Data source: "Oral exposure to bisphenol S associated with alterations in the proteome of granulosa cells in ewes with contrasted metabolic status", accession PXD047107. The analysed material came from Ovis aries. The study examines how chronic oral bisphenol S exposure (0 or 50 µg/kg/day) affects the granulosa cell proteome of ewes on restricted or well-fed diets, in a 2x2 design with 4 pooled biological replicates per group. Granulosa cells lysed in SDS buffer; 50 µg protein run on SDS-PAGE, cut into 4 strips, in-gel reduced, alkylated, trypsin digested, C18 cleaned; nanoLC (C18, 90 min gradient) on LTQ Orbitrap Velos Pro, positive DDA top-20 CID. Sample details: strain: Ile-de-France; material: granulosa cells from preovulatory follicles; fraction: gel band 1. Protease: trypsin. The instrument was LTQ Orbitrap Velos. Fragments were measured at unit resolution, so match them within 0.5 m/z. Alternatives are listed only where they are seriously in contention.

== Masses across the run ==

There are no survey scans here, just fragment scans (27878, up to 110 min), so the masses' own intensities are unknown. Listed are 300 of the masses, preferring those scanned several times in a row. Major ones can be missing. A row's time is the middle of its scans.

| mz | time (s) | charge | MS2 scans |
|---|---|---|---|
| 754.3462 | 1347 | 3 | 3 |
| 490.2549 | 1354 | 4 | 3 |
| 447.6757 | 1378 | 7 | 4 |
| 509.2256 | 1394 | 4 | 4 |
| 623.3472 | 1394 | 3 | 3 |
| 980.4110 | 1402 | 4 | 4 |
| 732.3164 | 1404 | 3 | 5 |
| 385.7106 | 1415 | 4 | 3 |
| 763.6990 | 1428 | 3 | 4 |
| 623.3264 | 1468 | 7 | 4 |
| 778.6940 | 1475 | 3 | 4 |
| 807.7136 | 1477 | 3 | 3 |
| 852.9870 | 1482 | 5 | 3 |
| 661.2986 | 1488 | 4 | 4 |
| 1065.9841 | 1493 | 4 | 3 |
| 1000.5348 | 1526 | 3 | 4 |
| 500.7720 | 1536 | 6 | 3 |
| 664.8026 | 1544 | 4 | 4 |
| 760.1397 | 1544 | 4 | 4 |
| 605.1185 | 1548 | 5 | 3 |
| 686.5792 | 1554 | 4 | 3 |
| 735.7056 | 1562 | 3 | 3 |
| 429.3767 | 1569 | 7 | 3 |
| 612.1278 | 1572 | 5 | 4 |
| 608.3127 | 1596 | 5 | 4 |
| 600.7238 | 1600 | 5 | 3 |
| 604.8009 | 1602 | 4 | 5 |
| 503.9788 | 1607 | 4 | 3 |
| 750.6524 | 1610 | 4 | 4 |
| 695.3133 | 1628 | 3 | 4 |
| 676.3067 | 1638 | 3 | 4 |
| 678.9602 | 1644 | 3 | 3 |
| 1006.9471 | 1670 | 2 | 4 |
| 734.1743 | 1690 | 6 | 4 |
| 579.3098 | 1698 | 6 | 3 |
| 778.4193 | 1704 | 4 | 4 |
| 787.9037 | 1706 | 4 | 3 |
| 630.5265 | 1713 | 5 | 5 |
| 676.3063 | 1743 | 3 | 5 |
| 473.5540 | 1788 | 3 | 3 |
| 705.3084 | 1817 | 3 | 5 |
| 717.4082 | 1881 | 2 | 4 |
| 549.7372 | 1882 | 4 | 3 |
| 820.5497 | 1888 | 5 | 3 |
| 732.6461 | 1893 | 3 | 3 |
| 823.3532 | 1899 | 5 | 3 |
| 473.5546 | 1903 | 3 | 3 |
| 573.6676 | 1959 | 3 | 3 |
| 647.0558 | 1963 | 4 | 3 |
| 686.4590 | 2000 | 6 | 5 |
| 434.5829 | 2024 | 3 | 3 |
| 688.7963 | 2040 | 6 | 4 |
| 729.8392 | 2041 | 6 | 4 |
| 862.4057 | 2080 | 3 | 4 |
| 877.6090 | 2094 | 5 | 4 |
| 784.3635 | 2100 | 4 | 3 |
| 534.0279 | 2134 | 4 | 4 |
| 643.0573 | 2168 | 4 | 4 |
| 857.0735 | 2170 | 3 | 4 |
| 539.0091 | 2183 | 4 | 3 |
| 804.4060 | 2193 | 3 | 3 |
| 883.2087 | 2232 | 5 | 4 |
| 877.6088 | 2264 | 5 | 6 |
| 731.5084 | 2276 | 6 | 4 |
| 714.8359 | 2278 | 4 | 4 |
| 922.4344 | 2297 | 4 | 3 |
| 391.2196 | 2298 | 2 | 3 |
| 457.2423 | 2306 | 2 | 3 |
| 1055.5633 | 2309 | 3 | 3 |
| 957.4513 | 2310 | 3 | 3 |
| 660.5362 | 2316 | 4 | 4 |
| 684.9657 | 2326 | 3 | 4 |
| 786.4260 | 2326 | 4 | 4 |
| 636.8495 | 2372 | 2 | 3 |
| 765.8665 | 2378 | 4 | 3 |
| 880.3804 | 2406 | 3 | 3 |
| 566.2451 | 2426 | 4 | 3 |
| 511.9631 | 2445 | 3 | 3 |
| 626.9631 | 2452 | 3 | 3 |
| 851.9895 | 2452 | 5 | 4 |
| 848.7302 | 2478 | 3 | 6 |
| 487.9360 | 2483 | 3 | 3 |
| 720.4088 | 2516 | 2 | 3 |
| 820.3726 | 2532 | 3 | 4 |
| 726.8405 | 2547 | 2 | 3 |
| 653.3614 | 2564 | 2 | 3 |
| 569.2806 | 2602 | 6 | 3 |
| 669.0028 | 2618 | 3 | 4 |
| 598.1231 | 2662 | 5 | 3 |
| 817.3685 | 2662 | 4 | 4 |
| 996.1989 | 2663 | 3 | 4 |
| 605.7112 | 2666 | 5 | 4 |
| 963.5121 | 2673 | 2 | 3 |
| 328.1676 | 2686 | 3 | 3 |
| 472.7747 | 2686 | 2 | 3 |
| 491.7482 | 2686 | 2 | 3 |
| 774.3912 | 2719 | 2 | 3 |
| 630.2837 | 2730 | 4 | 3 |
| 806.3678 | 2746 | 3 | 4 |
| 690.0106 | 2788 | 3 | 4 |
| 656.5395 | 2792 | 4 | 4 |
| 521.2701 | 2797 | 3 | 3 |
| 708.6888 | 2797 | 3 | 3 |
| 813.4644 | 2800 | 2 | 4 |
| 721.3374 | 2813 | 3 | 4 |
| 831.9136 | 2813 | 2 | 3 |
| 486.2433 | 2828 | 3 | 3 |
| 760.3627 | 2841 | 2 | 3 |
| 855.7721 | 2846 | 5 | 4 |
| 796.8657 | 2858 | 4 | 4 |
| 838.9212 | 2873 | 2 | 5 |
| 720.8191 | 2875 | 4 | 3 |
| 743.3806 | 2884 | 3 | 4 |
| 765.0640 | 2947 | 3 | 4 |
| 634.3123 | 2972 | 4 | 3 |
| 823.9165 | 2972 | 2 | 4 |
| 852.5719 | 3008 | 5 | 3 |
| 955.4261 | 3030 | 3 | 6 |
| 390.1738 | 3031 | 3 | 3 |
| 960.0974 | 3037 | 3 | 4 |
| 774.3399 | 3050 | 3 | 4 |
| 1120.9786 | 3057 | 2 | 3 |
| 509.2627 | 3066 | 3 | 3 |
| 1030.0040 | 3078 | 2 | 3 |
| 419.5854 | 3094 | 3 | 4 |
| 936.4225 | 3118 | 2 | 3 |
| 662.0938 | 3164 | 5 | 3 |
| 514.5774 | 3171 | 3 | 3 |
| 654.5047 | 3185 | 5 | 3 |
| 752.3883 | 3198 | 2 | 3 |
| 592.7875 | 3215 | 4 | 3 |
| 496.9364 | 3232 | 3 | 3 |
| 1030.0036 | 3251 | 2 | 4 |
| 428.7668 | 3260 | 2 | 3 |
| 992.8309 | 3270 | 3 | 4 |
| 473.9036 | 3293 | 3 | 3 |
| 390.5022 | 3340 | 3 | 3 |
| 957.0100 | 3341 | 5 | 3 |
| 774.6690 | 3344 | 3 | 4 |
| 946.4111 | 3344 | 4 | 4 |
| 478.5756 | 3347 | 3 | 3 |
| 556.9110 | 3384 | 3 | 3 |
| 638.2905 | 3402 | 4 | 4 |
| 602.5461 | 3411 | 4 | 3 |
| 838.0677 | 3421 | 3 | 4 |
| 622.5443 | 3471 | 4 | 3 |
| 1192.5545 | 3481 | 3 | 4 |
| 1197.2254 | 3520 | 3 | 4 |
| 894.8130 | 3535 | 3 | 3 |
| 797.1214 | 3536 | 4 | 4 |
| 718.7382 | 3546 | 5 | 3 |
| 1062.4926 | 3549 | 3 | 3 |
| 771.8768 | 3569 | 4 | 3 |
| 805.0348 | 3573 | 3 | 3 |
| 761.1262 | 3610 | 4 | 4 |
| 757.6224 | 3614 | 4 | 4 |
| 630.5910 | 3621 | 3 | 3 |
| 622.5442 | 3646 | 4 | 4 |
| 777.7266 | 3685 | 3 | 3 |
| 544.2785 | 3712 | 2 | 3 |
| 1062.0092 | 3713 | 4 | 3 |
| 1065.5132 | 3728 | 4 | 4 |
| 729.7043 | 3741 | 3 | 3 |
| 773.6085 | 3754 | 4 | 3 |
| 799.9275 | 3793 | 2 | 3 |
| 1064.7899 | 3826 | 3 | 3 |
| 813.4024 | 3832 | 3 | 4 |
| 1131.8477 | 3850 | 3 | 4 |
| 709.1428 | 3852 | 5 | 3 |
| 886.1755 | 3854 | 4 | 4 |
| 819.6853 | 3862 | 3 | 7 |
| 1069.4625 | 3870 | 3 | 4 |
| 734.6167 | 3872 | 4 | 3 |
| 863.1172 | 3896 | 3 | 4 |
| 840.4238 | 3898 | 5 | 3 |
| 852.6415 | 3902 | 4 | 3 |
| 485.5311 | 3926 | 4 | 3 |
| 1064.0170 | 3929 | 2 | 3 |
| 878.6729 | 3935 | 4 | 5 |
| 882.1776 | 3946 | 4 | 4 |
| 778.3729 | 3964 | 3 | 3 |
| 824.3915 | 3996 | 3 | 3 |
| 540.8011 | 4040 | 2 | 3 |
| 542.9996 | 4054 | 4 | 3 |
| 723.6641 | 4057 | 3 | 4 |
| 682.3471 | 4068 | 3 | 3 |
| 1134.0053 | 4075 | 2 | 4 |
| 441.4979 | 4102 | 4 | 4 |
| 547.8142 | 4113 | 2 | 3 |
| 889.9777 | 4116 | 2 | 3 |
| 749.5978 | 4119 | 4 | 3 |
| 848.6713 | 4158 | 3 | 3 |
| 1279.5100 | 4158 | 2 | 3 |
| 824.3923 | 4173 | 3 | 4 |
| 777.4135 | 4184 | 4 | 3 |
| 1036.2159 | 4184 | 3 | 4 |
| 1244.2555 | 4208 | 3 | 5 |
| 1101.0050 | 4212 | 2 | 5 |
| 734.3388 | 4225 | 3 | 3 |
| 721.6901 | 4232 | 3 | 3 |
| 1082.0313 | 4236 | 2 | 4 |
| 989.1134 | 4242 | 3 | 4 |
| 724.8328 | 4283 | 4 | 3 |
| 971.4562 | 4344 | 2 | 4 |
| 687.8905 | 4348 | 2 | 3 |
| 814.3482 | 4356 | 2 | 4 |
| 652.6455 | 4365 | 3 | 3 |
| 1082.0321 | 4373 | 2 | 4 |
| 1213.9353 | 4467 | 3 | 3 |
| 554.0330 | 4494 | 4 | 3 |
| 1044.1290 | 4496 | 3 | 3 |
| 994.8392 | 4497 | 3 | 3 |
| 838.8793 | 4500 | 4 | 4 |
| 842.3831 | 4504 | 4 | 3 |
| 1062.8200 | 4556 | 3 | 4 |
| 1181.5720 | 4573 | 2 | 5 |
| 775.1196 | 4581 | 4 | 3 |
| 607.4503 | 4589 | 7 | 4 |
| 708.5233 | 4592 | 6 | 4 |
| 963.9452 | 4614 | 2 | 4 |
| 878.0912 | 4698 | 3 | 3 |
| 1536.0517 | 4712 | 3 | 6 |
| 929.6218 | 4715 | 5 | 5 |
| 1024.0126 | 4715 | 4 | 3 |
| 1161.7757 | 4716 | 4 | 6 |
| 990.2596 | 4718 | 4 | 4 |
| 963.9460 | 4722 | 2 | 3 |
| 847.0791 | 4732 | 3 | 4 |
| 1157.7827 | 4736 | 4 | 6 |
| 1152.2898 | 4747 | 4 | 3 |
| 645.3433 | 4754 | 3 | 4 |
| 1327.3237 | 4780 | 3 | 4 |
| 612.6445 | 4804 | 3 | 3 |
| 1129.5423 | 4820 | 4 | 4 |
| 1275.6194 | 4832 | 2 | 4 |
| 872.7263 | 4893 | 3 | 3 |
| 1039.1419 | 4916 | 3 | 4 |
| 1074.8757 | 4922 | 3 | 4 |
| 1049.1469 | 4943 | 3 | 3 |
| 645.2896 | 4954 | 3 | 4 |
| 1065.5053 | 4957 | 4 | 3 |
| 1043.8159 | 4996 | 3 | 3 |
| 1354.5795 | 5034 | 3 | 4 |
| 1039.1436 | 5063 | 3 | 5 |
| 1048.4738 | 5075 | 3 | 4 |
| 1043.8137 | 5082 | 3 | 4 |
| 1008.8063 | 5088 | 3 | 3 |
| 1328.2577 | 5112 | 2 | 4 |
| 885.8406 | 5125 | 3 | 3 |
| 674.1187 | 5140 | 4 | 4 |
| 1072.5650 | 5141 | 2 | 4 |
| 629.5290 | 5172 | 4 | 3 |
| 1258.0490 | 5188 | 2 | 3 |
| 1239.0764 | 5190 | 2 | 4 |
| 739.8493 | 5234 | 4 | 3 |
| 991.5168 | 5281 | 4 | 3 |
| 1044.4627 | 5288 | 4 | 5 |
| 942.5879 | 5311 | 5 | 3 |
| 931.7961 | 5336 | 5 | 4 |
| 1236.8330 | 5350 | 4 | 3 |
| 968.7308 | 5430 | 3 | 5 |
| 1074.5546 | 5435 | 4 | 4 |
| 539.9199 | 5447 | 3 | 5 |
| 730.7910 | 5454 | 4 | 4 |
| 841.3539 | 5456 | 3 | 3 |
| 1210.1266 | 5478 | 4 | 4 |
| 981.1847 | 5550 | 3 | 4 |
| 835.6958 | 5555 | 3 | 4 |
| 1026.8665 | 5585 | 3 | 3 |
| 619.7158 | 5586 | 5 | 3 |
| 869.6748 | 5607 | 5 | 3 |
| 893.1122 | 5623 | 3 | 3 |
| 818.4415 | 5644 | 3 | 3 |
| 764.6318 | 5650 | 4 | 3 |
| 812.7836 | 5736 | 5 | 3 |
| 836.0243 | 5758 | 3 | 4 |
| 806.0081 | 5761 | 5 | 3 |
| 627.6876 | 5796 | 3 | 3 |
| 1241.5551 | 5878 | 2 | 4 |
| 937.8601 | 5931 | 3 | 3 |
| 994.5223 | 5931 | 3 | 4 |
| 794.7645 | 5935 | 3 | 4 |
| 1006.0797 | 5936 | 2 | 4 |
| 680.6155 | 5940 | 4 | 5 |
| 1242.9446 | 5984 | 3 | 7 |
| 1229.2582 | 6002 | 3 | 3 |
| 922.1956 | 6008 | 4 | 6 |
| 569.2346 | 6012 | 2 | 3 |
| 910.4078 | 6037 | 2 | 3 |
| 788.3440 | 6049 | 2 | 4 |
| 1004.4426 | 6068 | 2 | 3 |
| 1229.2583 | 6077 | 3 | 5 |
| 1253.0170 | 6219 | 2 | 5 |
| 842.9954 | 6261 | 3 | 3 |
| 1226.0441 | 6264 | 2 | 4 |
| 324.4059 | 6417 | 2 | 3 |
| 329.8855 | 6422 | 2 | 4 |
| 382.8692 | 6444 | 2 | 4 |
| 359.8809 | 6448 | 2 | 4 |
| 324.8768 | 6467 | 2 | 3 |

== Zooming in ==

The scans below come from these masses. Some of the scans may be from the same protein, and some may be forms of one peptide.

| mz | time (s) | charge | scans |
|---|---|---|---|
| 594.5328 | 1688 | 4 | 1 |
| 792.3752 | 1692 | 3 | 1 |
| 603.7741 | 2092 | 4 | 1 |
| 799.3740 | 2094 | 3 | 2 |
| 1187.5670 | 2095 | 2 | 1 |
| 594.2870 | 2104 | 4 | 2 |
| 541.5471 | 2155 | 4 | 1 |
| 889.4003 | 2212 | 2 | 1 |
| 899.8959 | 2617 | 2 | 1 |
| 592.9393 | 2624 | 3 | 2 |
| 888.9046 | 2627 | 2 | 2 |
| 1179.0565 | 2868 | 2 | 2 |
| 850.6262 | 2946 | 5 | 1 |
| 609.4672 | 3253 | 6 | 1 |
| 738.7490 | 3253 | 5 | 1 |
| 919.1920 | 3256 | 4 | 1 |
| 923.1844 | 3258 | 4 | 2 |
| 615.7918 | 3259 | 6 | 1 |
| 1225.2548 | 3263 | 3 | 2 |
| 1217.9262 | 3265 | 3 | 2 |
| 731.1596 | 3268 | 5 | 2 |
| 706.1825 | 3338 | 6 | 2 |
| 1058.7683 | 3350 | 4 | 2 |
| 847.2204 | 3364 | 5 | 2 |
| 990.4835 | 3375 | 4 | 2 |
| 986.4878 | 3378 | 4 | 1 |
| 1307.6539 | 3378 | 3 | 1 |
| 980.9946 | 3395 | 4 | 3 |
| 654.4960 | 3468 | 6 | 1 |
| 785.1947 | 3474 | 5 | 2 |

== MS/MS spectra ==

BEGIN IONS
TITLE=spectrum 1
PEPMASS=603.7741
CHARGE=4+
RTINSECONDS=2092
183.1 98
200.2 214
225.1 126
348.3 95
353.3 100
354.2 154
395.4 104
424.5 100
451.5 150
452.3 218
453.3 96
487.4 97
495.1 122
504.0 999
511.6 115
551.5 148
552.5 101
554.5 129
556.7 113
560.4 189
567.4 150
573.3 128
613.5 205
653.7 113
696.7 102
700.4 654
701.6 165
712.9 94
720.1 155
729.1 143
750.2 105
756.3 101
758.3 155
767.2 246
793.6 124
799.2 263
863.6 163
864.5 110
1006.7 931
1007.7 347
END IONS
Putative peptide: QNQVKDNENVVNEYSSHLEK + a calcium ion in place of two protons (+37.947 Da) (site open)
Confidence: 0.40
Not ruled out: none of these 0.60
From: Fibrinogen beta chain (JEQ12_007054, A0A836CUX2), if the peptide is right
Identified fragments:
- 225.1: b2-H2O
- 353.3: b3-H2O
- 354.2: b3-NH3
- 452.3: b4-H2O
- 613.5: y5
- 700.4: y6
- 701.6: y6 M+1
- 756.3: b19+++ or y19-H2O+++
- 793.6: y13++
- 863.6: y7
- 864.5: y7 M+1

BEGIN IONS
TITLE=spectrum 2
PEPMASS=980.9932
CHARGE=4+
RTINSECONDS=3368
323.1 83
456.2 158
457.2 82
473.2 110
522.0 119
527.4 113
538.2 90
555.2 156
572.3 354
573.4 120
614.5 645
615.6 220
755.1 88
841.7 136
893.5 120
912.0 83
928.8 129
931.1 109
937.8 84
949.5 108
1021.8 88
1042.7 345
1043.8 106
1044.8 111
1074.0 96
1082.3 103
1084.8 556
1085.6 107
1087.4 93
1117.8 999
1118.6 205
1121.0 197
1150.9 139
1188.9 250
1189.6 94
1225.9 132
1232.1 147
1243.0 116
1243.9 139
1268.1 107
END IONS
Putative peptide: DNENVVNEYSSHLEKHQLYIHETVNSNIPTKLR
Confidence: 0.90
From: Fibrinogen beta chain (JEQ12_007054, A0A836CUX2)
Identified fragments:
- 456.2: b4-NH3
- 473.2: b4
- 522.0: y9++
- 572.3: b5
- 573.4: b5 M+1
- 614.5: y5
- 615.6: y5 M+1
- 755.1: y13++
- 841.7: y7
- 928.8: y8
- 949.5: y16++
- 1042.7: y9
- 1043.8: y9 M+1
- 1082.3: y18++
- 1150.9: b19++
- 1243.0: y11

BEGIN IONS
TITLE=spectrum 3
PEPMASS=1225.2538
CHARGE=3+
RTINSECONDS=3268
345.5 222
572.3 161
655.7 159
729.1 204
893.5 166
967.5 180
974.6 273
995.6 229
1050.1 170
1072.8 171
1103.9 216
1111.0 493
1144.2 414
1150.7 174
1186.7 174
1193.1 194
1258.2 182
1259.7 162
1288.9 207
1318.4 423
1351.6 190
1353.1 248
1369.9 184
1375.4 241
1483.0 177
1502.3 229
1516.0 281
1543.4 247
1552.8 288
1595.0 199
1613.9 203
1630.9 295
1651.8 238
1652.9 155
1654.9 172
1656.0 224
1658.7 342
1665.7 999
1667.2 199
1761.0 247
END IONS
Putative peptide: DNENVVNEYSSHLEKHQLYIHETVNSNIPTK plus a sodium ion in place of a proton (+21.982 Da), site not determined
Confidence: 0.40
Not ruled out: none of these 0.60
From: Fibrinogen beta chain (JEQ12_007054, A0A836CUX2), if the peptide is right
Identified fragments:
- 345.5: y3
- 572.3: b5
- 1111.0: b28+++
- 1186.7: b10
- 1351.6: b22++
- 1353.1: y12
- 1369.9: y23++
- 1502.3: y25++
- 1516.0: y13
- 1658.7: y28++
- 1665.7: b28++

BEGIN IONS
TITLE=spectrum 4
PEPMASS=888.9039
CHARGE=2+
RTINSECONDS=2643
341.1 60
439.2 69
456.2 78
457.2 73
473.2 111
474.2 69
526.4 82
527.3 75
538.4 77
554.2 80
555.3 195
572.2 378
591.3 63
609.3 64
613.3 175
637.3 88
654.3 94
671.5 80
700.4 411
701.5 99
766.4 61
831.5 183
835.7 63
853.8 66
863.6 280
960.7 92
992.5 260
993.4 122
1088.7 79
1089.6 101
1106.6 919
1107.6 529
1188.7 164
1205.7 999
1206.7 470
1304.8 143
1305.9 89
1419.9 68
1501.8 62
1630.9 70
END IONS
Putative peptide: DNENVVNEYSSHLEK
Confidence: 0.99
From: Fibrinogen beta chain (JEQ12_007054, A0A836CUX2)
Identified fragments:
- 341.1: b3-H2O
- 456.2: b4-NH3
- 473.2: b4
- 526.4: y4
- 554.2: b5-H2O
- 555.3: b5-NH3
- 572.2: b5
- 613.3: y5
- 654.3: b6-NH3
- 671.5: b6
- 700.4: y6
- 701.5: y6 M+1
- 831.5: y14++
- 863.6: y7
- 992.5: y8
- 993.4: y8 M+1
- 1088.7: y9-H2O
- 1089.6: y9-NH3
- 1106.6: y9
- 1107.6: y9 M+1
- 1205.7: y10
- 1206.7: y10 M+1
- 1304.8: y11
- 1305.9: y11 M+1
- 1501.8: b13
- 1630.9: b14

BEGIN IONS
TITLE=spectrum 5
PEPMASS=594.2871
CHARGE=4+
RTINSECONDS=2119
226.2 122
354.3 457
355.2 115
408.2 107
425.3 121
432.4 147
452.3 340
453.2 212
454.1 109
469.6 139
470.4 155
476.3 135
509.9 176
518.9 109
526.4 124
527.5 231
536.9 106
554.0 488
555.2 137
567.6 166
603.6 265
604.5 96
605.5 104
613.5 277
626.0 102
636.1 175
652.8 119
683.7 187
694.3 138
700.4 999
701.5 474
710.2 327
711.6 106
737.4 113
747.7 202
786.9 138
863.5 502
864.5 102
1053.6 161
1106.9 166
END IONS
Relative to scan 4, this peptide measures about 597.33 Da heavier. Recurring here: that scan's y4, y5, y6 and y7.
Putative peptide: QNQVKDNENVVNEYSSHLEK
Confidence: 0.99
From: Fibrinogen beta chain (JEQ12_007054, A0A836CUX2)
Identified fragments:
- 226.2: b2-NH3
- 354.3: b3-NH3
- 355.2: b3-NH3 M+1
- 432.4: y7++
- 452.3: b4-H2O
- 470.4: b4
- 526.4: y4
- 554.0: y9++
- 603.6: y10++
- 613.5: y5
- 626.0: b11-H2O++
- 636.1: y16+++
- 652.8: y11++
- 700.4: y6
- 701.5: y6 M+1
- 710.2: y12++
- 711.6: y18+++
- 863.5: y7
- 864.5: y7 M+1
- 1053.6: b9-NH3

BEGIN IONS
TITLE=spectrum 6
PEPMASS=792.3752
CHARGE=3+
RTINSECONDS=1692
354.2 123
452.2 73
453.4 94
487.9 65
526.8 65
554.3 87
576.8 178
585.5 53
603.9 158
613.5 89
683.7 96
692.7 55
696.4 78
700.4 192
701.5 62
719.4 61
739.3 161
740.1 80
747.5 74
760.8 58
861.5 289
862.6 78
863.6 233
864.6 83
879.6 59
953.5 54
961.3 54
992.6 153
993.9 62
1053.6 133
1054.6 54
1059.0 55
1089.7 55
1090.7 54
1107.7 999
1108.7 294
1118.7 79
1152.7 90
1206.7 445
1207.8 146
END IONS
Compared with scan 5, this peptide measures about 0.98 Da heavier. Recurring here: scan 5's y5, y6, y7, y9++ and y10++.
Putative peptide: QNQVKDNENVVN(deam)EYSSHLEK
Confidence: 0.90
From: Fibrinogen beta chain (JEQ12_007054, A0A836CUX2)
Identified fragments:
- 453.4: b4-NH3
- 554.3: y9++
- 585.5: b10++
- 603.9: y10++
- 613.5: y5
- 683.7: b12-H2O++
- 692.7: b12++
- 696.4: b6-NH3
- 700.4: y6
- 863.6: y7
- 864.6: y7 M+1
- 953.5: y16++
- 992.6: y8
- 1053.6: b9-NH3
- 1054.6: b9-NH3 M+1
- 1107.7: y9
- 1108.7: y9 M+1
- 1152.7: b10-NH3
- 1206.7: y10
- 1207.8: y10 M+1

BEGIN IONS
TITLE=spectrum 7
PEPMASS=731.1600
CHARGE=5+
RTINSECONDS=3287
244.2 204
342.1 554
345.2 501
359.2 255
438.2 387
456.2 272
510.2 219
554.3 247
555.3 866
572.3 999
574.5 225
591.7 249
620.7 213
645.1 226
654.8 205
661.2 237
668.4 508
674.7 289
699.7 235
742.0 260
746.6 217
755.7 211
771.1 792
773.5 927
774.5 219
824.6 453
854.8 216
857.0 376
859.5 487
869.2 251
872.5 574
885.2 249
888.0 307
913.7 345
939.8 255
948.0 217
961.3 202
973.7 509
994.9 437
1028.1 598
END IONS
Compared with scan 2, this peptide measures about 269.18 Da lighter. Shifted by that mass, divided by the ion's charge: that scan's y5 to 345.2 (y3 here), y9 to 773.5 (y7 here), y11 to 973.7 (y9 here), y18++ to 948.0 (y16++ here).
Putative peptide: DNENVVNEYSSHLEKHQLYIHETVNSNIPTK
Confidence: 0.90
From: Fibrinogen beta chain (JEQ12_007054, A0A836CUX2)
Identified fragments:
- 342.1: b3-NH3
- 345.2: y3
- 359.2: b3
- 456.2: b4-NH3
- 554.3: y5-H2O or b5-H2O
- 555.3: b5-NH3 or y5-NH3
- 572.3: b5 or y5
- 755.7: y19+++
- 773.5: y7
- 774.5: y7 M+1
- 859.5: y22+++
- 872.5: y8
- 913.7: y23+++
- 948.0: y16++
- 973.7: y9
- 994.9: y25+++

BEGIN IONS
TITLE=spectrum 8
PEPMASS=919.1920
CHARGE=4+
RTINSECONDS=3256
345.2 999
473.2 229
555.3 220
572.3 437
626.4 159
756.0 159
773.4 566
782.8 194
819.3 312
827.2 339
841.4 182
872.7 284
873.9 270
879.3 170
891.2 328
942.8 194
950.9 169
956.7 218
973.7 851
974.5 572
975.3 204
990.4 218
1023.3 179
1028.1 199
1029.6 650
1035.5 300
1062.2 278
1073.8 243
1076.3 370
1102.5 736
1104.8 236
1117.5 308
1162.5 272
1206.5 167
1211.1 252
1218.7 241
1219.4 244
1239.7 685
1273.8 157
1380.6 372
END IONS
Putative peptide: unassigned

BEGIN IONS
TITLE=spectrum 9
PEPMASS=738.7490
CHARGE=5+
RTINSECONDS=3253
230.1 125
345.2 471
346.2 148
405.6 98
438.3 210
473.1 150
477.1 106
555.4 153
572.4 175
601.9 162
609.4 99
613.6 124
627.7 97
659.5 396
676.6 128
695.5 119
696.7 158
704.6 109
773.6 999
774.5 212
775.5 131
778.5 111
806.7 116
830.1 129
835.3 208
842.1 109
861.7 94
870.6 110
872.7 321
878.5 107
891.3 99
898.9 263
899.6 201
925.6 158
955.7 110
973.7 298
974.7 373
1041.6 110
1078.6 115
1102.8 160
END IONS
Putative peptide: DNENVVNEYSSHLEKHQLYIHETVNSNIPTK and a calcium ion in place of two protons (+37.947 Da), position not fixed by the fragments
Confidence: 0.40
Not ruled out: none of these 0.60
From: Fibrinogen beta chain (JEQ12_007054, A0A836CUX2), if the peptide is right
Identified fragments:
- 230.1: b2 or y4++
- 345.2: y3
- 555.4: y5-NH3
- 572.4: y5
- 659.5: y6
- 773.6: y7
- 774.5: y7 M+1
- 835.3: b14++
- 872.7: y8
- 898.9: b15++
- 973.7: y9
- 1102.8: y10

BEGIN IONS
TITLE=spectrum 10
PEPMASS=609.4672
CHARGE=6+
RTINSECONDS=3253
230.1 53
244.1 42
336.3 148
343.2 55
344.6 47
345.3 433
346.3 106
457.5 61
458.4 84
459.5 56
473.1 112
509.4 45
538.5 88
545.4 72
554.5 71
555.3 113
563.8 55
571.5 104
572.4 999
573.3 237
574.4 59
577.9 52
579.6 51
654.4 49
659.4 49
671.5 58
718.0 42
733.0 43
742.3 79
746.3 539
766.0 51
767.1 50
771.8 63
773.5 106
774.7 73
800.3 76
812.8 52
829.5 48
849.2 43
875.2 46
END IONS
Compared with scan 2, this peptide measures about 269.18 Da lighter. Shifted by that mass: that scan's y5 to 345.3 (y3 here), y8 to 659.4 (y6 here), y9 to 773.5 (y7 here).
Putative peptide: DNENVVNEYSSHLEKHQLYIHETVNSNIPTK
Confidence: 0.90
From: Fibrinogen beta chain (JEQ12_007054, A0A836CUX2)
Identified fragments:
- 230.1: b2
- 336.3: b6++
- 345.3: y3
- 458.4: y4
- 555.3: b5-NH3 or y5-NH3
- 572.4: b5 or y5
- 654.4: b6-NH3
- 659.4: y6
- 671.5: b6
- 773.5: y7

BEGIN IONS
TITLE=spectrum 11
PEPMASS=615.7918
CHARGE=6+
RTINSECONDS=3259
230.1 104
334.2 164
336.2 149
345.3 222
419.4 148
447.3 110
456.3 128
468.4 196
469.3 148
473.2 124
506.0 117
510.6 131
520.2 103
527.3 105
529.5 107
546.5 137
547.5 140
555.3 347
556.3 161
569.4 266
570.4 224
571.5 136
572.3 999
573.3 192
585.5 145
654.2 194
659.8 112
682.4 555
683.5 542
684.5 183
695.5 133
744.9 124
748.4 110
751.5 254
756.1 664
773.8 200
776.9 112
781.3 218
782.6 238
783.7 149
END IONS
Putative peptide: DNENVVNEYSSHLEKHQLYIHETVNSNIPTK and a calcium ion in place of two protons (+37.947 Da), position not fixed by the fragments
Confidence: 0.40
Not ruled out: none of these 0.60
From: Fibrinogen beta chain (JEQ12_007054, A0A836CUX2), if the peptide is right
Identified fragments:
- 230.1: b2
- 345.3: y3
- 456.3: b4-NH3
- 473.2: b4
- 555.3: b5-NH3 or y5-NH3
- 572.3: b5 or y5
- 751.5: b13++

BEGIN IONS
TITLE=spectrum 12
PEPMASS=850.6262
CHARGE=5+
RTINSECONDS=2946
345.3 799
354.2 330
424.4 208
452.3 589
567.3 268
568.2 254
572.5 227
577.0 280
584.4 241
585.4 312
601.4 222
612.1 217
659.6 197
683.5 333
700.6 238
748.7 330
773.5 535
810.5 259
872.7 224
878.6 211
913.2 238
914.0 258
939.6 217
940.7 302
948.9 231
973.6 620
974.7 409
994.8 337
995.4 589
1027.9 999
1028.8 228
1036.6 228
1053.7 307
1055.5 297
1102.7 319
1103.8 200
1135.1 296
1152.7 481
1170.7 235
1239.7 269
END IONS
Against scan 7, this peptide measures about 597.33 Da heavier. Shared peaks include that scan's y3, y7, y9 and y25+++.
Putative peptide: QNQVKDNENVVNEYSSHLEKHQLYIHETVNSNIPTK
Confidence: 0.90
From: Fibrinogen beta chain (JEQ12_007054, A0A836CUX2)
Identified fragments:
- 345.3: y3
- 354.2: b3-NH3
- 452.3: b4-H2O
- 572.5: y5
- 585.4: b10++
- 659.6: y6
- 700.6: b18+++
- 773.5: y7
- 810.5: b7-NH3
- 872.7: y8 or b15-H2O++
- 973.6: y9
- 974.7: y9 M+1
- 994.8: y25+++
- 1027.9: y26+++
- 1102.7: y10
- 1103.8: y10 M+1
- 1239.7: y11

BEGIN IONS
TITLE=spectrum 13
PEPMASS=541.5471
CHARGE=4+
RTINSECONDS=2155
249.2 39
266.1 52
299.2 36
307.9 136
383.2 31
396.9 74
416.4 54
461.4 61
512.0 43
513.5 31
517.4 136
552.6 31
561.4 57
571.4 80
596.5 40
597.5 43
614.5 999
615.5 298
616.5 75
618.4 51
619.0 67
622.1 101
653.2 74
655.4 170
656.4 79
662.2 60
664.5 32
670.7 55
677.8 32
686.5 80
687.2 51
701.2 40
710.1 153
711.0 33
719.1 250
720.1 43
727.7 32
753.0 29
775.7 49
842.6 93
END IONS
Putative peptide: HQLYIHETVNSNIPTKLR
Confidence: 0.99
From: Fibrinogen beta chain (JEQ12_007054, A0A836CUX2)
Identified fragments:
- 249.2: b2-NH3
- 266.1: b2
- 307.9: y5++
- 416.4: y3
- 517.4: y4
- 561.4: b9++
- 571.4: y10++
- 596.5: y5-H2O
- 597.5: y5-NH3
- 614.5: y5
- 615.5: y5 M+1
- 618.4: b10++
- 622.1: y11++
- 655.4: b5
- 656.4: b5 M+1
- 686.5: y12++
- 710.1: b12-H2O++
- 719.1: b12++

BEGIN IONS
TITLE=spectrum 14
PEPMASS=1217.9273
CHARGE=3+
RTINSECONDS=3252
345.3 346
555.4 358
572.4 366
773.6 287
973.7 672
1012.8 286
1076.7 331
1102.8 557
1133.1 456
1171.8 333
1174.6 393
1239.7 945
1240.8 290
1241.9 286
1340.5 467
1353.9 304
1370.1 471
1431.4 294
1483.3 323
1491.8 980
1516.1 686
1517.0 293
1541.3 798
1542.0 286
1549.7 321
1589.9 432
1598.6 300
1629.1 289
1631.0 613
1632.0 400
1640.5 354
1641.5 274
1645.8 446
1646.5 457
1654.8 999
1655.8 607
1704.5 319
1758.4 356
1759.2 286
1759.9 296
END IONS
Same neutral mass as scan 7, in a different charge state. Recurring here: scan 7's y3, y7 and y9.
Putative peptide: DNENVVNEYSSHLEKHQLYIHETVNSNIPTK
Confidence: 0.90
From: Fibrinogen beta chain (JEQ12_007054, A0A836CUX2)
Identified fragments:
- 345.3: y3
- 572.4: y5 or b5
- 773.6: y7
- 973.7: y9
- 1012.8: b17++
- 1102.8: y10
- 1133.1: y19++
- 1239.7: y11
- 1240.8: y11 M+1
- 1340.5: b22++
- 1370.1: y23++
- 1431.4: b24-H2O++
- 1516.1: y13
- 1517.0: y13 M+1
- 1629.1: y14
- 1631.0: b14
- 1632.0: b14 M+1
- 1654.8: b28++
- 1759.2: b15

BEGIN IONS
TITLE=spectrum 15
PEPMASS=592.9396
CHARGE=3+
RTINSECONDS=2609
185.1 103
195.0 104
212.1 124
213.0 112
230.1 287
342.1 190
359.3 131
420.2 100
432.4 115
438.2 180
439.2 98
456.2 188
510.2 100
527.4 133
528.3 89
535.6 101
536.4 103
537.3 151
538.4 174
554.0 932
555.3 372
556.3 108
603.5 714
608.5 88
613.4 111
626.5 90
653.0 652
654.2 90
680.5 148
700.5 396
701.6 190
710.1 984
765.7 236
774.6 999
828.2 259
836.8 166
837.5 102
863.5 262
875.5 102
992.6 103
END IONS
The same neutral mass as scan 4, in a different charge state. Recurring here: scan 4's y5, y6, y7 and y8.
Putative peptide: DNENVVNEYSSHLEK
Confidence: 0.99
From: Fibrinogen beta chain (JEQ12_007054, A0A836CUX2)
Identified fragments:
- 212.1: b2-H2O
- 230.1: b2
- 342.1: b3-NH3
- 359.3: b3
- 432.4: y7++
- 456.2: b4-NH3
- 554.0: y9++
- 603.5: y10++
- 613.4: y5
- 626.5: b11++
- 653.0: y11++
- 700.5: y6
- 701.6: y6 M+1
- 710.1: y12++
- 774.6: y13++
- 863.5: y7
- 992.6: y8

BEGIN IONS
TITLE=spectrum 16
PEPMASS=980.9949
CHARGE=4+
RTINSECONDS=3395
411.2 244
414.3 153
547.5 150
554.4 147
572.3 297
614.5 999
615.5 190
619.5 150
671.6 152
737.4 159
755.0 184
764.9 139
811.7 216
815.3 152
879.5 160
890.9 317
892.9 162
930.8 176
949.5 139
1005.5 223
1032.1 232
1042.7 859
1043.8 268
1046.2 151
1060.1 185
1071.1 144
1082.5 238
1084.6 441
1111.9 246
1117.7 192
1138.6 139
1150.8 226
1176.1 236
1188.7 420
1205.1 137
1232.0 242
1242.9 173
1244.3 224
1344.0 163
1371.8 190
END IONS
The same precursor as scan 2 and at about the same time. Recurring here: scan 2's b5, b19++, y5, y9, y11, y13++ and y18++.
Putative peptide: DNENVVNEYSSHLEKHQLYIHETVNSNIPTKLR
Confidence: 0.90
From: Fibrinogen beta chain (JEQ12_007054, A0A836CUX2)
Identified fragments:
- 554.4: b5-H2O
- 572.3: b5
- 614.5: y5
- 615.5: y5 M+1
- 755.0: y13++
- 811.7: y14++
- 890.9: y22+++
- 1042.7: y9
- 1043.8: y9 M+1
- 1082.5: y18++
- 1084.6: y27+++
- 1117.7: y28+++
- 1150.8: b19++
- 1188.7: y30+++
- 1242.9: y11
- 1371.8: y12

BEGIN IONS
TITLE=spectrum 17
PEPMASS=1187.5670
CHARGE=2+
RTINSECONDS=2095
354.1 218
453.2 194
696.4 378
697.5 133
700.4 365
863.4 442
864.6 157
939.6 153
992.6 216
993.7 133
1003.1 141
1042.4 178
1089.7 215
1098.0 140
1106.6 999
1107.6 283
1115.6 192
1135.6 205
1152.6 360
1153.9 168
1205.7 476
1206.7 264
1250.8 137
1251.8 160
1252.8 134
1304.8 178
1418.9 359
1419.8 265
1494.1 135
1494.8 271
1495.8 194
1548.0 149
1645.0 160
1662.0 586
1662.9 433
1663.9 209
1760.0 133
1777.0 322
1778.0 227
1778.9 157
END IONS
Against scan 6, this peptide measures about 0.98 Da lighter. The peaks in common include that scan's y6, y7 and y8.
Putative peptide: QNQVKDNENVVNEYSSHLEK
Confidence: 0.99
From: Fibrinogen beta chain (JEQ12_007054, A0A836CUX2)
Identified fragments:
- 354.1: b3-NH3
- 696.4: b6-NH3
- 697.5: b6-NH3 M+1
- 700.4: y6
- 863.4: y7
- 939.6: b8-NH3
- 992.6: y8
- 993.7: y8 M+1
- 1089.7: y9-NH3
- 1106.6: y9
- 1107.6: y9 M+1
- 1152.6: b10-NH3
- 1205.7: y10
- 1206.7: y10 M+1
- 1250.8: b11-H2O
- 1251.8: b11-NH3
- 1252.8: b11-NH3 M+1
- 1304.8: y11
- 1418.9: y12
- 1419.8: y12 M+1
- 1494.8: b13-NH3
- 1495.8: b13-NH3 M+1
- 1548.0: y13
- 1645.0: y14-NH3
- 1662.0: y14
- 1662.9: y14 M+1
- 1760.0: y15-NH3
- 1777.0: y15
- 1778.0: y15 M+1

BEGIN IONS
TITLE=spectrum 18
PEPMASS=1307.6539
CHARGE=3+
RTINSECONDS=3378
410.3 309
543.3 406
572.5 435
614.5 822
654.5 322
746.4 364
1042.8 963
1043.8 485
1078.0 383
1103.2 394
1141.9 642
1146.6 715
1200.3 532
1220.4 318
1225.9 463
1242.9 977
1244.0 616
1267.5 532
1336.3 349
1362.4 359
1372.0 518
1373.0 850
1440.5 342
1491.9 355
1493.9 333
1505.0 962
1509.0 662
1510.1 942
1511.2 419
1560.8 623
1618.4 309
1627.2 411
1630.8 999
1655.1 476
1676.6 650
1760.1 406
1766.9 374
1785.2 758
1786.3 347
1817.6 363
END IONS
Same neutral mass as scan 2, in a different charge state and at about the same time. Recurring here: that scan's b5, y5, y9 and y11.
Putative peptide: DNENVVNEYSSHLEKHQLYIHETVNSNIPTKLR
Confidence: 0.90
From: Fibrinogen beta chain (JEQ12_007054, A0A836CUX2)
Identified fragments:
- 572.5: b5
- 614.5: y5
- 654.5: b6-NH3
- 1042.8: y9
- 1043.8: y9 M+1
- 1141.9: y10
- 1146.6: y19++
- 1242.9: y11
- 1244.0: y11 M+1
- 1267.5: y21++
- 1372.0: y12
- 1440.5: b24++
- 1509.0: y13
- 1630.8: b14
- 1785.2: y15
- 1786.3: y15 M+1
- 1817.6: b31++

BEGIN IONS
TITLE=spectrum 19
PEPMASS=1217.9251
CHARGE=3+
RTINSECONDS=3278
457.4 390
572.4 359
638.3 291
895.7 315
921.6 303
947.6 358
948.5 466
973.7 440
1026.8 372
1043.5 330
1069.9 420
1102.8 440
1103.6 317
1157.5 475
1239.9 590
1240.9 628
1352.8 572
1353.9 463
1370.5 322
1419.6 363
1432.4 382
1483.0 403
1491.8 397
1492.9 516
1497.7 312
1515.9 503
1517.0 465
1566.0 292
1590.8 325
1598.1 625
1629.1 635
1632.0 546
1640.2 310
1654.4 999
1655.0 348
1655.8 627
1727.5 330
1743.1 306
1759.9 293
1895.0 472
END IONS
The same precursor as scan 14 and at about the same time. Shared peaks include that scan's b28++, y9, y10, y11, y13 and y14.
Putative peptide: DNENVVNEYSSHLEKHQLYIHETVNSNIPTK
Confidence: 0.90
From: Fibrinogen beta chain (JEQ12_007054, A0A836CUX2)
Identified fragments:
- 572.4: y5 or b5
- 947.6: y16++
- 948.5: b16++
- 973.7: y9
- 1102.8: y10
- 1103.6: y10 M+1
- 1239.9: y11
- 1352.8: y12
- 1353.9: y12 M+1
- 1515.9: y13
- 1517.0: y13 M+1
- 1590.8: y27++
- 1598.1: b27++
- 1629.1: y14
- 1654.4: b28++
- 1759.9: y30-H2O++

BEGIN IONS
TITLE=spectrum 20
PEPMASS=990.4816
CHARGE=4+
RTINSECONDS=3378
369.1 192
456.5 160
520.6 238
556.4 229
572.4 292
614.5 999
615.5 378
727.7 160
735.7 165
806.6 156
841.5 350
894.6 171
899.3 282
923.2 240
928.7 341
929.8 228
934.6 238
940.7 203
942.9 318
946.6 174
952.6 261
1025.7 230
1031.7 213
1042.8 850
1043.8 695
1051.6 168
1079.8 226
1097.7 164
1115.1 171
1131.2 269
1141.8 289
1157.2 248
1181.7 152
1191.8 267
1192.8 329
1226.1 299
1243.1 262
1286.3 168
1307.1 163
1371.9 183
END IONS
Putative peptide: DNENVVNEYSSHLEKHQLYIHETVNSNIPTKLR, carrying a potassium ion in place of a proton (+37.956 Da) at an undetermined site
Confidence: 0.40
Not ruled out: none of these 0.60
From: Fibrinogen beta chain (JEQ12_007054, A0A836CUX2), if the peptide is right
Identified fragments:
- 572.4: b5
- 614.5: y5
- 615.5: y5 M+1
- 727.7: y6
- 841.5: y7
- 899.3: b15++
- 928.7: y8
- 929.8: y8 M+1
- 952.6: b8
- 1025.7: y9-NH3
- 1031.7: b17++
- 1042.8: y9
- 1043.8: y9 M+1
- 1141.8: y10
- 1226.1: b20++
- 1243.1: y11
- 1371.9: y12

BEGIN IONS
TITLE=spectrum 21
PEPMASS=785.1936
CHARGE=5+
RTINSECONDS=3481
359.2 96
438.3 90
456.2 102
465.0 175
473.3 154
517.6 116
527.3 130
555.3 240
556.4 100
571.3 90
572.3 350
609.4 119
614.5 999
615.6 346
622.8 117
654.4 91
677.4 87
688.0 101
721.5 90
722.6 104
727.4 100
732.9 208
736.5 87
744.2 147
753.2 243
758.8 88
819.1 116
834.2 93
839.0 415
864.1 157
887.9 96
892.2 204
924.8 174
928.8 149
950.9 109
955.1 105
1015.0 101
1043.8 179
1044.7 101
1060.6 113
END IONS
Putative peptide: DNENVVNEYSSHLEKHQLYIHETVN(deam)SNIPTKLR
Confidence: 0.45
Not ruled out: DNENVVN(deam)EYSSHLEKHQLYIHETVNSNIPTKLR 0.15; DNENVVNEYSSHLEKHQLYIHETVNSN(deam)IPTKLR 0.10; none of these 0.30
The fragments leave the site open.
From: Fibrinogen beta chain (JEQ12_007054, A0A836CUX2), if the peptide is right
Identified fragments for the first candidate:
- 359.2: b3
- 465.0: y8++
- 473.3: b4
- 517.6: y4
- 555.3: b5-NH3
- 556.4: b5-NH3 M+1
- 572.3: b5
- 614.5: y5
- 615.6: y5 M+1
- 622.8: y11++
- 654.4: b6-NH3
- 928.8: y8
- 1043.8: y9
- 1044.7: y9 M+1

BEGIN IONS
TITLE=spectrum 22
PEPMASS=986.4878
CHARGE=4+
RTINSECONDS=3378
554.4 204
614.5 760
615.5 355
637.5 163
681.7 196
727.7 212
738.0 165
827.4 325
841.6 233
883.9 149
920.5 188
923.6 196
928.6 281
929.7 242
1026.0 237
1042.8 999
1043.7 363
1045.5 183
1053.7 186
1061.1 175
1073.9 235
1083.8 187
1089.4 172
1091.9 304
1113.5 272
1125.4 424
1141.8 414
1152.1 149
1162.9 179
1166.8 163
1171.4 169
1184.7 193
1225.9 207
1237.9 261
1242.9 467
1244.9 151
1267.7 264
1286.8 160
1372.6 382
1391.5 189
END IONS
Putative peptide: DNENVVNEYSSHLEKHQLYIHETVNSNIPTKLR + a sodium ion in place of a proton (+21.982 Da) (site open)
Confidence: 0.40
Not ruled out: none of these 0.60
From: Fibrinogen beta chain (JEQ12_007054, A0A836CUX2), if the peptide is right
Identified fragments:
- 554.4: b5-H2O
- 614.5: y5
- 615.5: y5 M+1
- 637.5: b11++
- 727.7: y6
- 841.6: y7
- 928.6: y8
- 1042.8: y9
- 1043.7: y9 M+1
- 1053.7: y26+++
- 1091.9: y27+++
- 1141.8: y10
- 1225.9: y11-NH3
- 1242.9: y11
- 1286.8: b21++

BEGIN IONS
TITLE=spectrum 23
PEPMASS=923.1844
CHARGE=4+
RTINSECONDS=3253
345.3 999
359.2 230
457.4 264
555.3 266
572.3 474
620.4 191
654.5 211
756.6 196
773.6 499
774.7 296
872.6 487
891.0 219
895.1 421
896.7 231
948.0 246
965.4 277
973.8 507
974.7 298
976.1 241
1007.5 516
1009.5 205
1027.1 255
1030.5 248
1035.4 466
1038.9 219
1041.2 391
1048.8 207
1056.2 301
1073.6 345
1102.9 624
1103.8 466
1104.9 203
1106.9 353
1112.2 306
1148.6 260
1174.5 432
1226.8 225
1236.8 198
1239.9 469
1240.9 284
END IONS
Putative peptide: DNENVVNEYSSHLEKHQLYIHETVNSNIPTK with a calcium ion in place of two protons (+37.947 Da) (unlocalised)
Confidence: 0.40
Not ruled out: none of these 0.60
From: Fibrinogen beta chain (JEQ12_007054, A0A836CUX2), if the peptide is right
Identified fragments:
- 345.3: y3
- 359.2: b3
- 555.3: b5-NH3
- 572.3: b5 or y5
- 620.4: y11++
- 654.5: b6-NH3
- 756.6: y7-NH3
- 773.6: y7
- 774.7: y7 M+1
- 872.6: y8
- 948.0: y16++
- 973.8: y9
- 974.7: y9 M+1
- 1007.5: y25+++
- 1073.6: y27+++
- 1102.9: y10
- 1103.8: y10 M+1
- 1148.6: b29+++ or y29-H2O+++
- 1239.9: y11
- 1240.9: y11 M+1

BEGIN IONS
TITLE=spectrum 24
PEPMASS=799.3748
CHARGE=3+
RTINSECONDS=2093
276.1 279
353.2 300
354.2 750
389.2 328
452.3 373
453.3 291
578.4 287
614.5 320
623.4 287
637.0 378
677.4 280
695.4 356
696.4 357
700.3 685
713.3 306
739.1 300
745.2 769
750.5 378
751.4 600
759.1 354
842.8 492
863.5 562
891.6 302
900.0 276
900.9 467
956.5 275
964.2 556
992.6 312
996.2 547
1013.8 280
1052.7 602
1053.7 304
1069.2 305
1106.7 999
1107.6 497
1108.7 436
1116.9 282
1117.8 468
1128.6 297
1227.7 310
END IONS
Relative to scan 17, the neutral mass is about 21.98 Da heavier. Recurring here: scan 17's y6 and y7. Moved by the same mass: scan 17's y9 to 1128.6, y10 to 1227.7.
Putative peptide: QNQVKDNENVVNEYSSHLEK with a sodium ion in place of a proton (+21.982 Da); the site is not settled
Confidence: 0.90
From: Fibrinogen beta chain (JEQ12_007054, A0A836CUX2)
Identified fragments:
- 276.1: y2
- 353.2: b3-H2O
- 389.2: y3
- 614.5: y10++
- 700.3: y6
- 713.3: b6
- 842.8: y14++
- 863.5: y7
- 900.0: y15++
- 956.5: b8
- 964.2: y16++
- 1013.8: y17++
- 1116.9: b19-H2O++ or b19-NH3++
- 1128.6: y9
- 1227.7: y10

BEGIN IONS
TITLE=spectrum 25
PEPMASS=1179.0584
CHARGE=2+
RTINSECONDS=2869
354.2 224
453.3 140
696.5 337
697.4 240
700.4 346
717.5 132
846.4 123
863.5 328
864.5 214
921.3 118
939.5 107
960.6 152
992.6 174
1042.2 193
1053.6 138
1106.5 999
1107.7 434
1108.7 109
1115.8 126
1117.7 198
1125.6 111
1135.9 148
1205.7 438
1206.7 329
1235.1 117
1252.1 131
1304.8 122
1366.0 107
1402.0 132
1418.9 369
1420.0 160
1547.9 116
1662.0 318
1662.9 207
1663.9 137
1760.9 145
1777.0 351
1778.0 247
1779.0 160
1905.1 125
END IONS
Against scan 5, this peptide measures about 17.02 Da lighter. The peaks in common include scan 5's y6 and y7. Shifted by that mass: scan 5's b4 to 453.3.
Putative peptide: (pyro)-QNQVKDNENVVNEYSSHLEK
Confidence: 0.99
From: Fibrinogen beta chain (JEQ12_007054, A0A836CUX2)
Identified fragments:
- 354.2: b3
- 453.3: b4
- 696.5: b6
- 700.4: y6
- 846.4: y7-NH3
- 863.5: y7
- 864.5: y7 M+1
- 939.5: b8
- 992.6: y8
- 1053.6: b9
- 1106.5: y9
- 1107.7: y9 M+1
- 1205.7: y10
- 1206.7: y10 M+1
- 1304.8: y11
- 1418.9: y12
- 1420.0: y12 M+1
- 1547.9: y13
- 1662.0: y14
- 1662.9: y14 M+1
- 1777.0: y15
- 1778.0: y15 M+1
- 1905.1: y16

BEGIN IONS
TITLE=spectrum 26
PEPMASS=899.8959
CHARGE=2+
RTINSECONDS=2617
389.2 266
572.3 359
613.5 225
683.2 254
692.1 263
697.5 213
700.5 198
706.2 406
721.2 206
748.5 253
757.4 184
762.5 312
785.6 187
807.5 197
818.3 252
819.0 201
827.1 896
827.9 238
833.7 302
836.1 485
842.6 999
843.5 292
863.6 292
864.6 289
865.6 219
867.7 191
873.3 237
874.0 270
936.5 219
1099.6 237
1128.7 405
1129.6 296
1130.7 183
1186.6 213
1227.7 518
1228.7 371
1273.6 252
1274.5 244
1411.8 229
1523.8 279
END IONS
Compared with scan 15, the neutral mass is about 21.98 Da heavier. The peaks in common include that scan's y5, y6 and y7. Moved by the same mass, divided by the ion's charge: that scan's y12++ to 721.2.
Putative peptide: DNENVVNEYSSHLEK plus a sodium ion in place of a proton (+21.982 Da), site not determined
Confidence: 0.90
From: Fibrinogen beta chain (JEQ12_007054, A0A836CUX2)
Identified fragments:
- 389.2: y3
- 572.3: b5
- 613.5: y5
- 700.5: y6
- 706.2: b12++
- 721.2: y12++
- 757.4: a7
- 762.5: b13++
- 785.6: y13++ or b7
- 827.1: b14++
- 833.7: y14-H2O++
- 842.6: y14++
- 863.6: y7
- 936.5: b8
- 1099.6: b9
- 1128.7: y9
- 1129.6: y9 M+1
- 1186.6: b10
- 1227.7: y10
- 1228.7: y10 M+1
- 1273.6: b11
- 1274.5: b11 M+1
- 1523.8: b13

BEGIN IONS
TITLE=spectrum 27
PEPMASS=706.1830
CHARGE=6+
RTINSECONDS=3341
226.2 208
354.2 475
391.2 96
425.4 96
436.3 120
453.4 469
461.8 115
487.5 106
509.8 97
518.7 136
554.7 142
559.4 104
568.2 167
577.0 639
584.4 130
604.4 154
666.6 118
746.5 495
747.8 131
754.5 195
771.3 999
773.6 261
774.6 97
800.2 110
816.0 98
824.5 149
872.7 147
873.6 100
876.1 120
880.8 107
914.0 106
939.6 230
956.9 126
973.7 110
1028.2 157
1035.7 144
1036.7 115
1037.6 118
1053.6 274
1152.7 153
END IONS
Compared with scan 12, the neutral mass is about 17.04 Da lighter. Shared peaks include that scan's y7 and y9. Moved by the same mass, divided by the ion's charge: that scan's b10++ to 577.0.
Putative peptide: (pyro)-QNQVKDNENVVNEYSSHLEKHQLYIHETVNSNIPTK
Confidence: 0.90
From: Fibrinogen beta chain (JEQ12_007054, A0A836CUX2)
Identified fragments:
- 226.2: b2
- 354.2: b3
- 425.4: a4
- 436.3: b4-NH3
- 453.4: b4
- 487.5: y9++
- 577.0: b10++
- 773.6: y7
- 774.6: y7 M+1
- 872.7: y8
- 873.6: y8 M+1
- 939.6: b8
- 956.9: y24+++
- 973.7: y9
- 1035.7: b9-H2O
- 1036.7: b9-H2O M+1
- 1053.6: b9
- 1152.7: b10

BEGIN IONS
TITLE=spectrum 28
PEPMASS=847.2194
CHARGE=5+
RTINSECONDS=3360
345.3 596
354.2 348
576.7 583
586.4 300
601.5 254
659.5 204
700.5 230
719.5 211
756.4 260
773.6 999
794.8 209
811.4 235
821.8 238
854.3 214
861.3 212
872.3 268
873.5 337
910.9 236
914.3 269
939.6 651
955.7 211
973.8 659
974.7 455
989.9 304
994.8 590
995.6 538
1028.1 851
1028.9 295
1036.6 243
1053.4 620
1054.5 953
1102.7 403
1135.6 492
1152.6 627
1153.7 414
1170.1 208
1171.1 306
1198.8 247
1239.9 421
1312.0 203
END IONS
The same neutral mass as scan 27, in a different charge state and at about the same time. The peaks in common include that scan's b3, b8, b9, b10, y7 and y9.
Putative peptide: (pyro)-QNQVKDNENVVNEYSSHLEKHQLYIHETVNSNIPTK
Confidence: 0.90
From: Fibrinogen beta chain (JEQ12_007054, A0A836CUX2)
Identified fragments:
- 345.3: y3
- 354.2: b3
- 659.5: y6
- 756.4: y7-NH3
- 773.6: y7
- 939.6: b8
- 955.7: y9-H2O
- 973.8: y9
- 974.7: y9 M+1
- 994.8: y25+++
- 1036.6: b9-NH3
- 1053.4: b9
- 1102.7: y10
- 1152.6: b10
- 1153.7: b10 M+1
- 1170.1: b20++
- 1239.9: y11

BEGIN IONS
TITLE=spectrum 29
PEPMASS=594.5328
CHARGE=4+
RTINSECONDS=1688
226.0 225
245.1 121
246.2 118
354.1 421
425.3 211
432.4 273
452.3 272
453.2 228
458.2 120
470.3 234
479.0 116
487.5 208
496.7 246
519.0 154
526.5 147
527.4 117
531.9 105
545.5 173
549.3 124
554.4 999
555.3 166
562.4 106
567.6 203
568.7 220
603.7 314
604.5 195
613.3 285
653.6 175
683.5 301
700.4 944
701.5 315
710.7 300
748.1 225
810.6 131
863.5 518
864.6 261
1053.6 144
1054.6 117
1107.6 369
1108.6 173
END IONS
Same neutral mass as scan 6, in a different charge state and at about the same time. Shared peaks include scan 6's y5, y6, y7, y9, y9++ and y10++.
Putative peptide: QNQVKDNENVVN(deam)EYSSHLEK
Confidence: 0.95
From: Fibrinogen beta chain (JEQ12_007054, A0A836CUX2)
Identified fragments:
- 354.1: b3-NH3
- 432.4: y7++
- 452.3: b4-H2O
- 470.3: b4
- 479.0: b8++
- 526.5: y4
- 554.4: y9++
- 603.7: y10++
- 613.3: y5
- 653.6: y11++
- 683.5: b12-H2O++
- 700.4: y6
- 701.5: y6 M+1
- 710.7: y12++
- 748.1: b13-H2O++
- 863.5: y7
- 864.6: y7 M+1
- 1053.6: b9-NH3
- 1054.6: b9-NH3 M+1
- 1107.6: y9
- 1108.6: y9 M+1

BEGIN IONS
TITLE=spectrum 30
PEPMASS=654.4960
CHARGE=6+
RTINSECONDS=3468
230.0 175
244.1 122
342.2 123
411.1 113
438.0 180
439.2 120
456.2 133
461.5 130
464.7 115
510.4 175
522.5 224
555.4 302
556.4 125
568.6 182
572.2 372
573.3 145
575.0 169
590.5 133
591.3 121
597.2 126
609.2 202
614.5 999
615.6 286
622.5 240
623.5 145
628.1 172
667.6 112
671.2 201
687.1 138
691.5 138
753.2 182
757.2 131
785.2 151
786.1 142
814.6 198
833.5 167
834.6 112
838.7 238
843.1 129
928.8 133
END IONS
Relative to scan 2, the neutral mass is about 0.99 Da heavier. The peaks in common include scan 2's b5, y5 and y9++.
Putative peptide: DNENVVNEYSSHLEKHQLYIHETVN(deam)SNIPTKLR
Confidence: 0.60
Not ruled out: DNENVVN(deam)EYSSHLEKHQLYIHETVNSNIPTKLR 0.10; none of these 0.30
The fragments leave the site open.
From: Fibrinogen beta chain (JEQ12_007054, A0A836CUX2), if the peptide is right
Identified fragments for the first candidate:
- 230.0: b2
- 464.7: y8++
- 522.5: y9++
- 572.2: b5
- 573.3: b5 M+1
- 614.5: y5
- 615.6: y5 M+1
- 622.5: y11++
- 671.2: b6
- 785.2: b7

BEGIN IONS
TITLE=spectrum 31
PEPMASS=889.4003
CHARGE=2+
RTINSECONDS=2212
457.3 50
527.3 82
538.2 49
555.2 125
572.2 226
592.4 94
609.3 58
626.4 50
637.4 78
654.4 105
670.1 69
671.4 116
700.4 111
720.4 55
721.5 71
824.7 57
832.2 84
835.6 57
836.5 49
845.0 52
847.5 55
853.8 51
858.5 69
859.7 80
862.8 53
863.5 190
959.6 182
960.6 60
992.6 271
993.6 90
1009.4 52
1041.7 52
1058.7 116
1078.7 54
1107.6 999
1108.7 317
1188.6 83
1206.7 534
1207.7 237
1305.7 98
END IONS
Compared with scan 15, the neutral mass is about 0.99 Da heavier. Shared peaks include scan 15's y6, y7 and y8.
Putative peptide: DNENVVN(deam)EYSSHLEK
Confidence: 0.98
From: Fibrinogen beta chain (JEQ12_007054, A0A836CUX2)
Identified fragments:
- 555.2: b5-NH3
- 572.2: b5
- 654.4: b6-NH3
- 671.4: b6
- 700.4: y6
- 832.2: y14++
- 863.5: y7
- 992.6: y8
- 993.6: y8 M+1
- 1078.7: b9
- 1107.6: y9
- 1108.7: y9 M+1
- 1188.6: y10-H2O
- 1206.7: y10
- 1207.7: y10 M+1
- 1305.7: y11

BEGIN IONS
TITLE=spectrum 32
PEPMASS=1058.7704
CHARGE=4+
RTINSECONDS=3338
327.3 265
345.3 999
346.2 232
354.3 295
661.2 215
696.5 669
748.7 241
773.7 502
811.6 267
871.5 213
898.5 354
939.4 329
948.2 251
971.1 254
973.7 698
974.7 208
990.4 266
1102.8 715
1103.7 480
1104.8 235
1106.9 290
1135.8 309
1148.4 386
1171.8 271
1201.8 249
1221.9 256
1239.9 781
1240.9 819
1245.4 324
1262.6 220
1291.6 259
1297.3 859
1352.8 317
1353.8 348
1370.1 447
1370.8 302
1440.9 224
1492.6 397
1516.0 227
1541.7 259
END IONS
The same neutral mass as scan 27, at another charge and at about the same time. The peaks in common include scan 27's b3, b8, y7 and y9.
Putative peptide: (pyro)-QNQVKDNENVVNEYSSHLEKHQLYIHETVNSNIPTK
Confidence: 0.90
From: Fibrinogen beta chain (JEQ12_007054, A0A836CUX2)
Identified fragments:
- 327.3: y3-H2O
- 345.3: y3
- 354.3: b3
- 696.5: b6
- 773.7: y7
- 939.4: b8
- 973.7: y9
- 974.7: y9 M+1
- 1102.8: y10
- 1103.7: y10 M+1
- 1221.9: y11-H2O
- 1239.9: y11
- 1352.8: y12
- 1370.1: y23++
- 1440.9: b24++
- 1516.0: y13

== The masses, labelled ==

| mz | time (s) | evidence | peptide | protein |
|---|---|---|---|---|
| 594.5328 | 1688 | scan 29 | QNQVKDNENVVN(deam)EYSSHLEK | Fibrinogen beta chain (A0A836CUX2) |
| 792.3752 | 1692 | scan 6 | QNQVKDNENVVN(deam)EYSSHLEK | Fibrinogen beta chain (A0A836CUX2) |
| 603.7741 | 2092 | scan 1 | QNQVKDNENVVNEYSSHLEK with a calcium ion in place of two protons (+37.947 Da) (unlocalised) (only a guess) | Fibrinogen beta chain (A0A836CUX2), if the peptide is right |
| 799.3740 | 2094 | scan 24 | QNQVKDNENVVNEYSSHLEK, carrying a sodium ion in place of a proton (+21.982 Da) at an undetermined site | Fibrinogen beta chain (A0A836CUX2) |
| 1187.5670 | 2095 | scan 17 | QNQVKDNENVVNEYSSHLEK | Fibrinogen beta chain (A0A836CUX2) |
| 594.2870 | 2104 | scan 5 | QNQVKDNENVVNEYSSHLEK | Fibrinogen beta chain (A0A836CUX2) |
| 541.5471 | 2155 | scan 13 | HQLYIHETVNSNIPTKLR | Fibrinogen beta chain (A0A836CUX2) |
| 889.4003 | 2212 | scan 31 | DNENVVN(deam)EYSSHLEK | Fibrinogen beta chain (A0A836CUX2) |
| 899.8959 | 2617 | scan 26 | DNENVVNEYSSHLEK with a sodium ion in place of a proton (+21.982 Da) (unlocalised) | Fibrinogen beta chain (A0A836CUX2) |
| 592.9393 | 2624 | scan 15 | DNENVVNEYSSHLEK | Fibrinogen beta chain (A0A836CUX2) |
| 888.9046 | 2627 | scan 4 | DNENVVNEYSSHLEK | Fibrinogen beta chain (A0A836CUX2) |
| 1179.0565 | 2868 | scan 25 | (pyro)-QNQVKDNENVVNEYSSHLEK | Fibrinogen beta chain (A0A836CUX2) |
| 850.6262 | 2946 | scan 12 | QNQVKDNENVVNEYSSHLEKHQLYIHETVNSNIPTK | Fibrinogen beta chain (A0A836CUX2) |
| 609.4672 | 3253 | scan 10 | DNENVVNEYSSHLEKHQLYIHETVNSNIPTK | Fibrinogen beta chain (A0A836CUX2) |
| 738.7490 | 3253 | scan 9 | DNENVVNEYSSHLEKHQLYIHETVNSNIPTK and a calcium ion in place of two protons (+37.947 Da), position not fixed by the fragments (only a guess) | Fibrinogen beta chain (A0A836CUX2), if the peptide is right |
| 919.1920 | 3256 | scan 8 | unlabelled | - |
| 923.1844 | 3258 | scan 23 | DNENVVNEYSSHLEKHQLYIHETVNSNIPTK, carrying a calcium ion in place of two protons (+37.947 Da) at an undetermined site (only a guess) | Fibrinogen beta chain (A0A836CUX2), if the peptide is right |
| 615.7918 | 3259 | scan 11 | DNENVVNEYSSHLEKHQLYIHETVNSNIPTK + a calcium ion in place of two protons (+37.947 Da) (site open) (only a guess) | Fibrinogen beta chain (A0A836CUX2), if the peptide is right |
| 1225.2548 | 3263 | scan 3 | DNENVVNEYSSHLEKHQLYIHETVNSNIPTK and a sodium ion in place of a proton (+21.982 Da), position not fixed by the fragments (only a guess) | Fibrinogen beta chain (A0A836CUX2), if the peptide is right |
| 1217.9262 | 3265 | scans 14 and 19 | DNENVVNEYSSHLEKHQLYIHETVNSNIPTK | Fibrinogen beta chain (A0A836CUX2) |
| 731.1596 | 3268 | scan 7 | DNENVVNEYSSHLEKHQLYIHETVNSNIPTK | Fibrinogen beta chain (A0A836CUX2) |
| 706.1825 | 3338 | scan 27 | (pyro)-QNQVKDNENVVNEYSSHLEKHQLYIHETVNSNIPTK | Fibrinogen beta chain (A0A836CUX2) |
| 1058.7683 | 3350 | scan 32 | (pyro)-QNQVKDNENVVNEYSSHLEKHQLYIHETVNSNIPTK | Fibrinogen beta chain (A0A836CUX2) |
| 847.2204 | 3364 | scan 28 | (pyro)-QNQVKDNENVVNEYSSHLEKHQLYIHETVNSNIPTK | Fibrinogen beta chain (A0A836CUX2) |
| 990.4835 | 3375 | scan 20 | DNENVVNEYSSHLEKHQLYIHETVNSNIPTKLR, carrying a potassium ion in place of a proton (+37.956 Da) at an undetermined site (only a guess) | Fibrinogen beta chain (A0A836CUX2), if the peptide is right |
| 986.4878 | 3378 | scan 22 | DNENVVNEYSSHLEKHQLYIHETVNSNIPTKLR + a sodium ion in place of a proton (+21.982 Da) (site open) (only a guess) | Fibrinogen beta chain (A0A836CUX2), if the peptide is right |
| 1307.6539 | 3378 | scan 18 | DNENVVNEYSSHLEKHQLYIHETVNSNIPTKLR | Fibrinogen beta chain (A0A836CUX2) |
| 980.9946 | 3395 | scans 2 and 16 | DNENVVNEYSSHLEKHQLYIHETVNSNIPTKLR | Fibrinogen beta chain (A0A836CUX2) |
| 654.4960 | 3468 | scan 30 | DNENVVNEYSSHLEKHQLYIHETVN(deam)SNIPTKLR (uncertain) | Fibrinogen beta chain (A0A836CUX2), if the peptide is right |
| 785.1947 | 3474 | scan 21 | DNENVVNEYSSHLEKHQLYIHETVN(deam)SNIPTKLR (only a guess) | Fibrinogen beta chain (A0A836CUX2), if the peptide is right |

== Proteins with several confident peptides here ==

- Scans 2, 4, 5, 6, 7, 10, 12, 13, 14, 15, 16, 17, 18, 19, 24, 25, 26, 27, 28, 29, 31 and 32: 6 peptides of Fibrinogen beta chain (JEQ12_007054, A0A836CUX2). These scans cover residues 162-199 of its 494 residues. Scans 1, 3, 9, 11, 20, 21, 22, 23 and 30 may belong here too.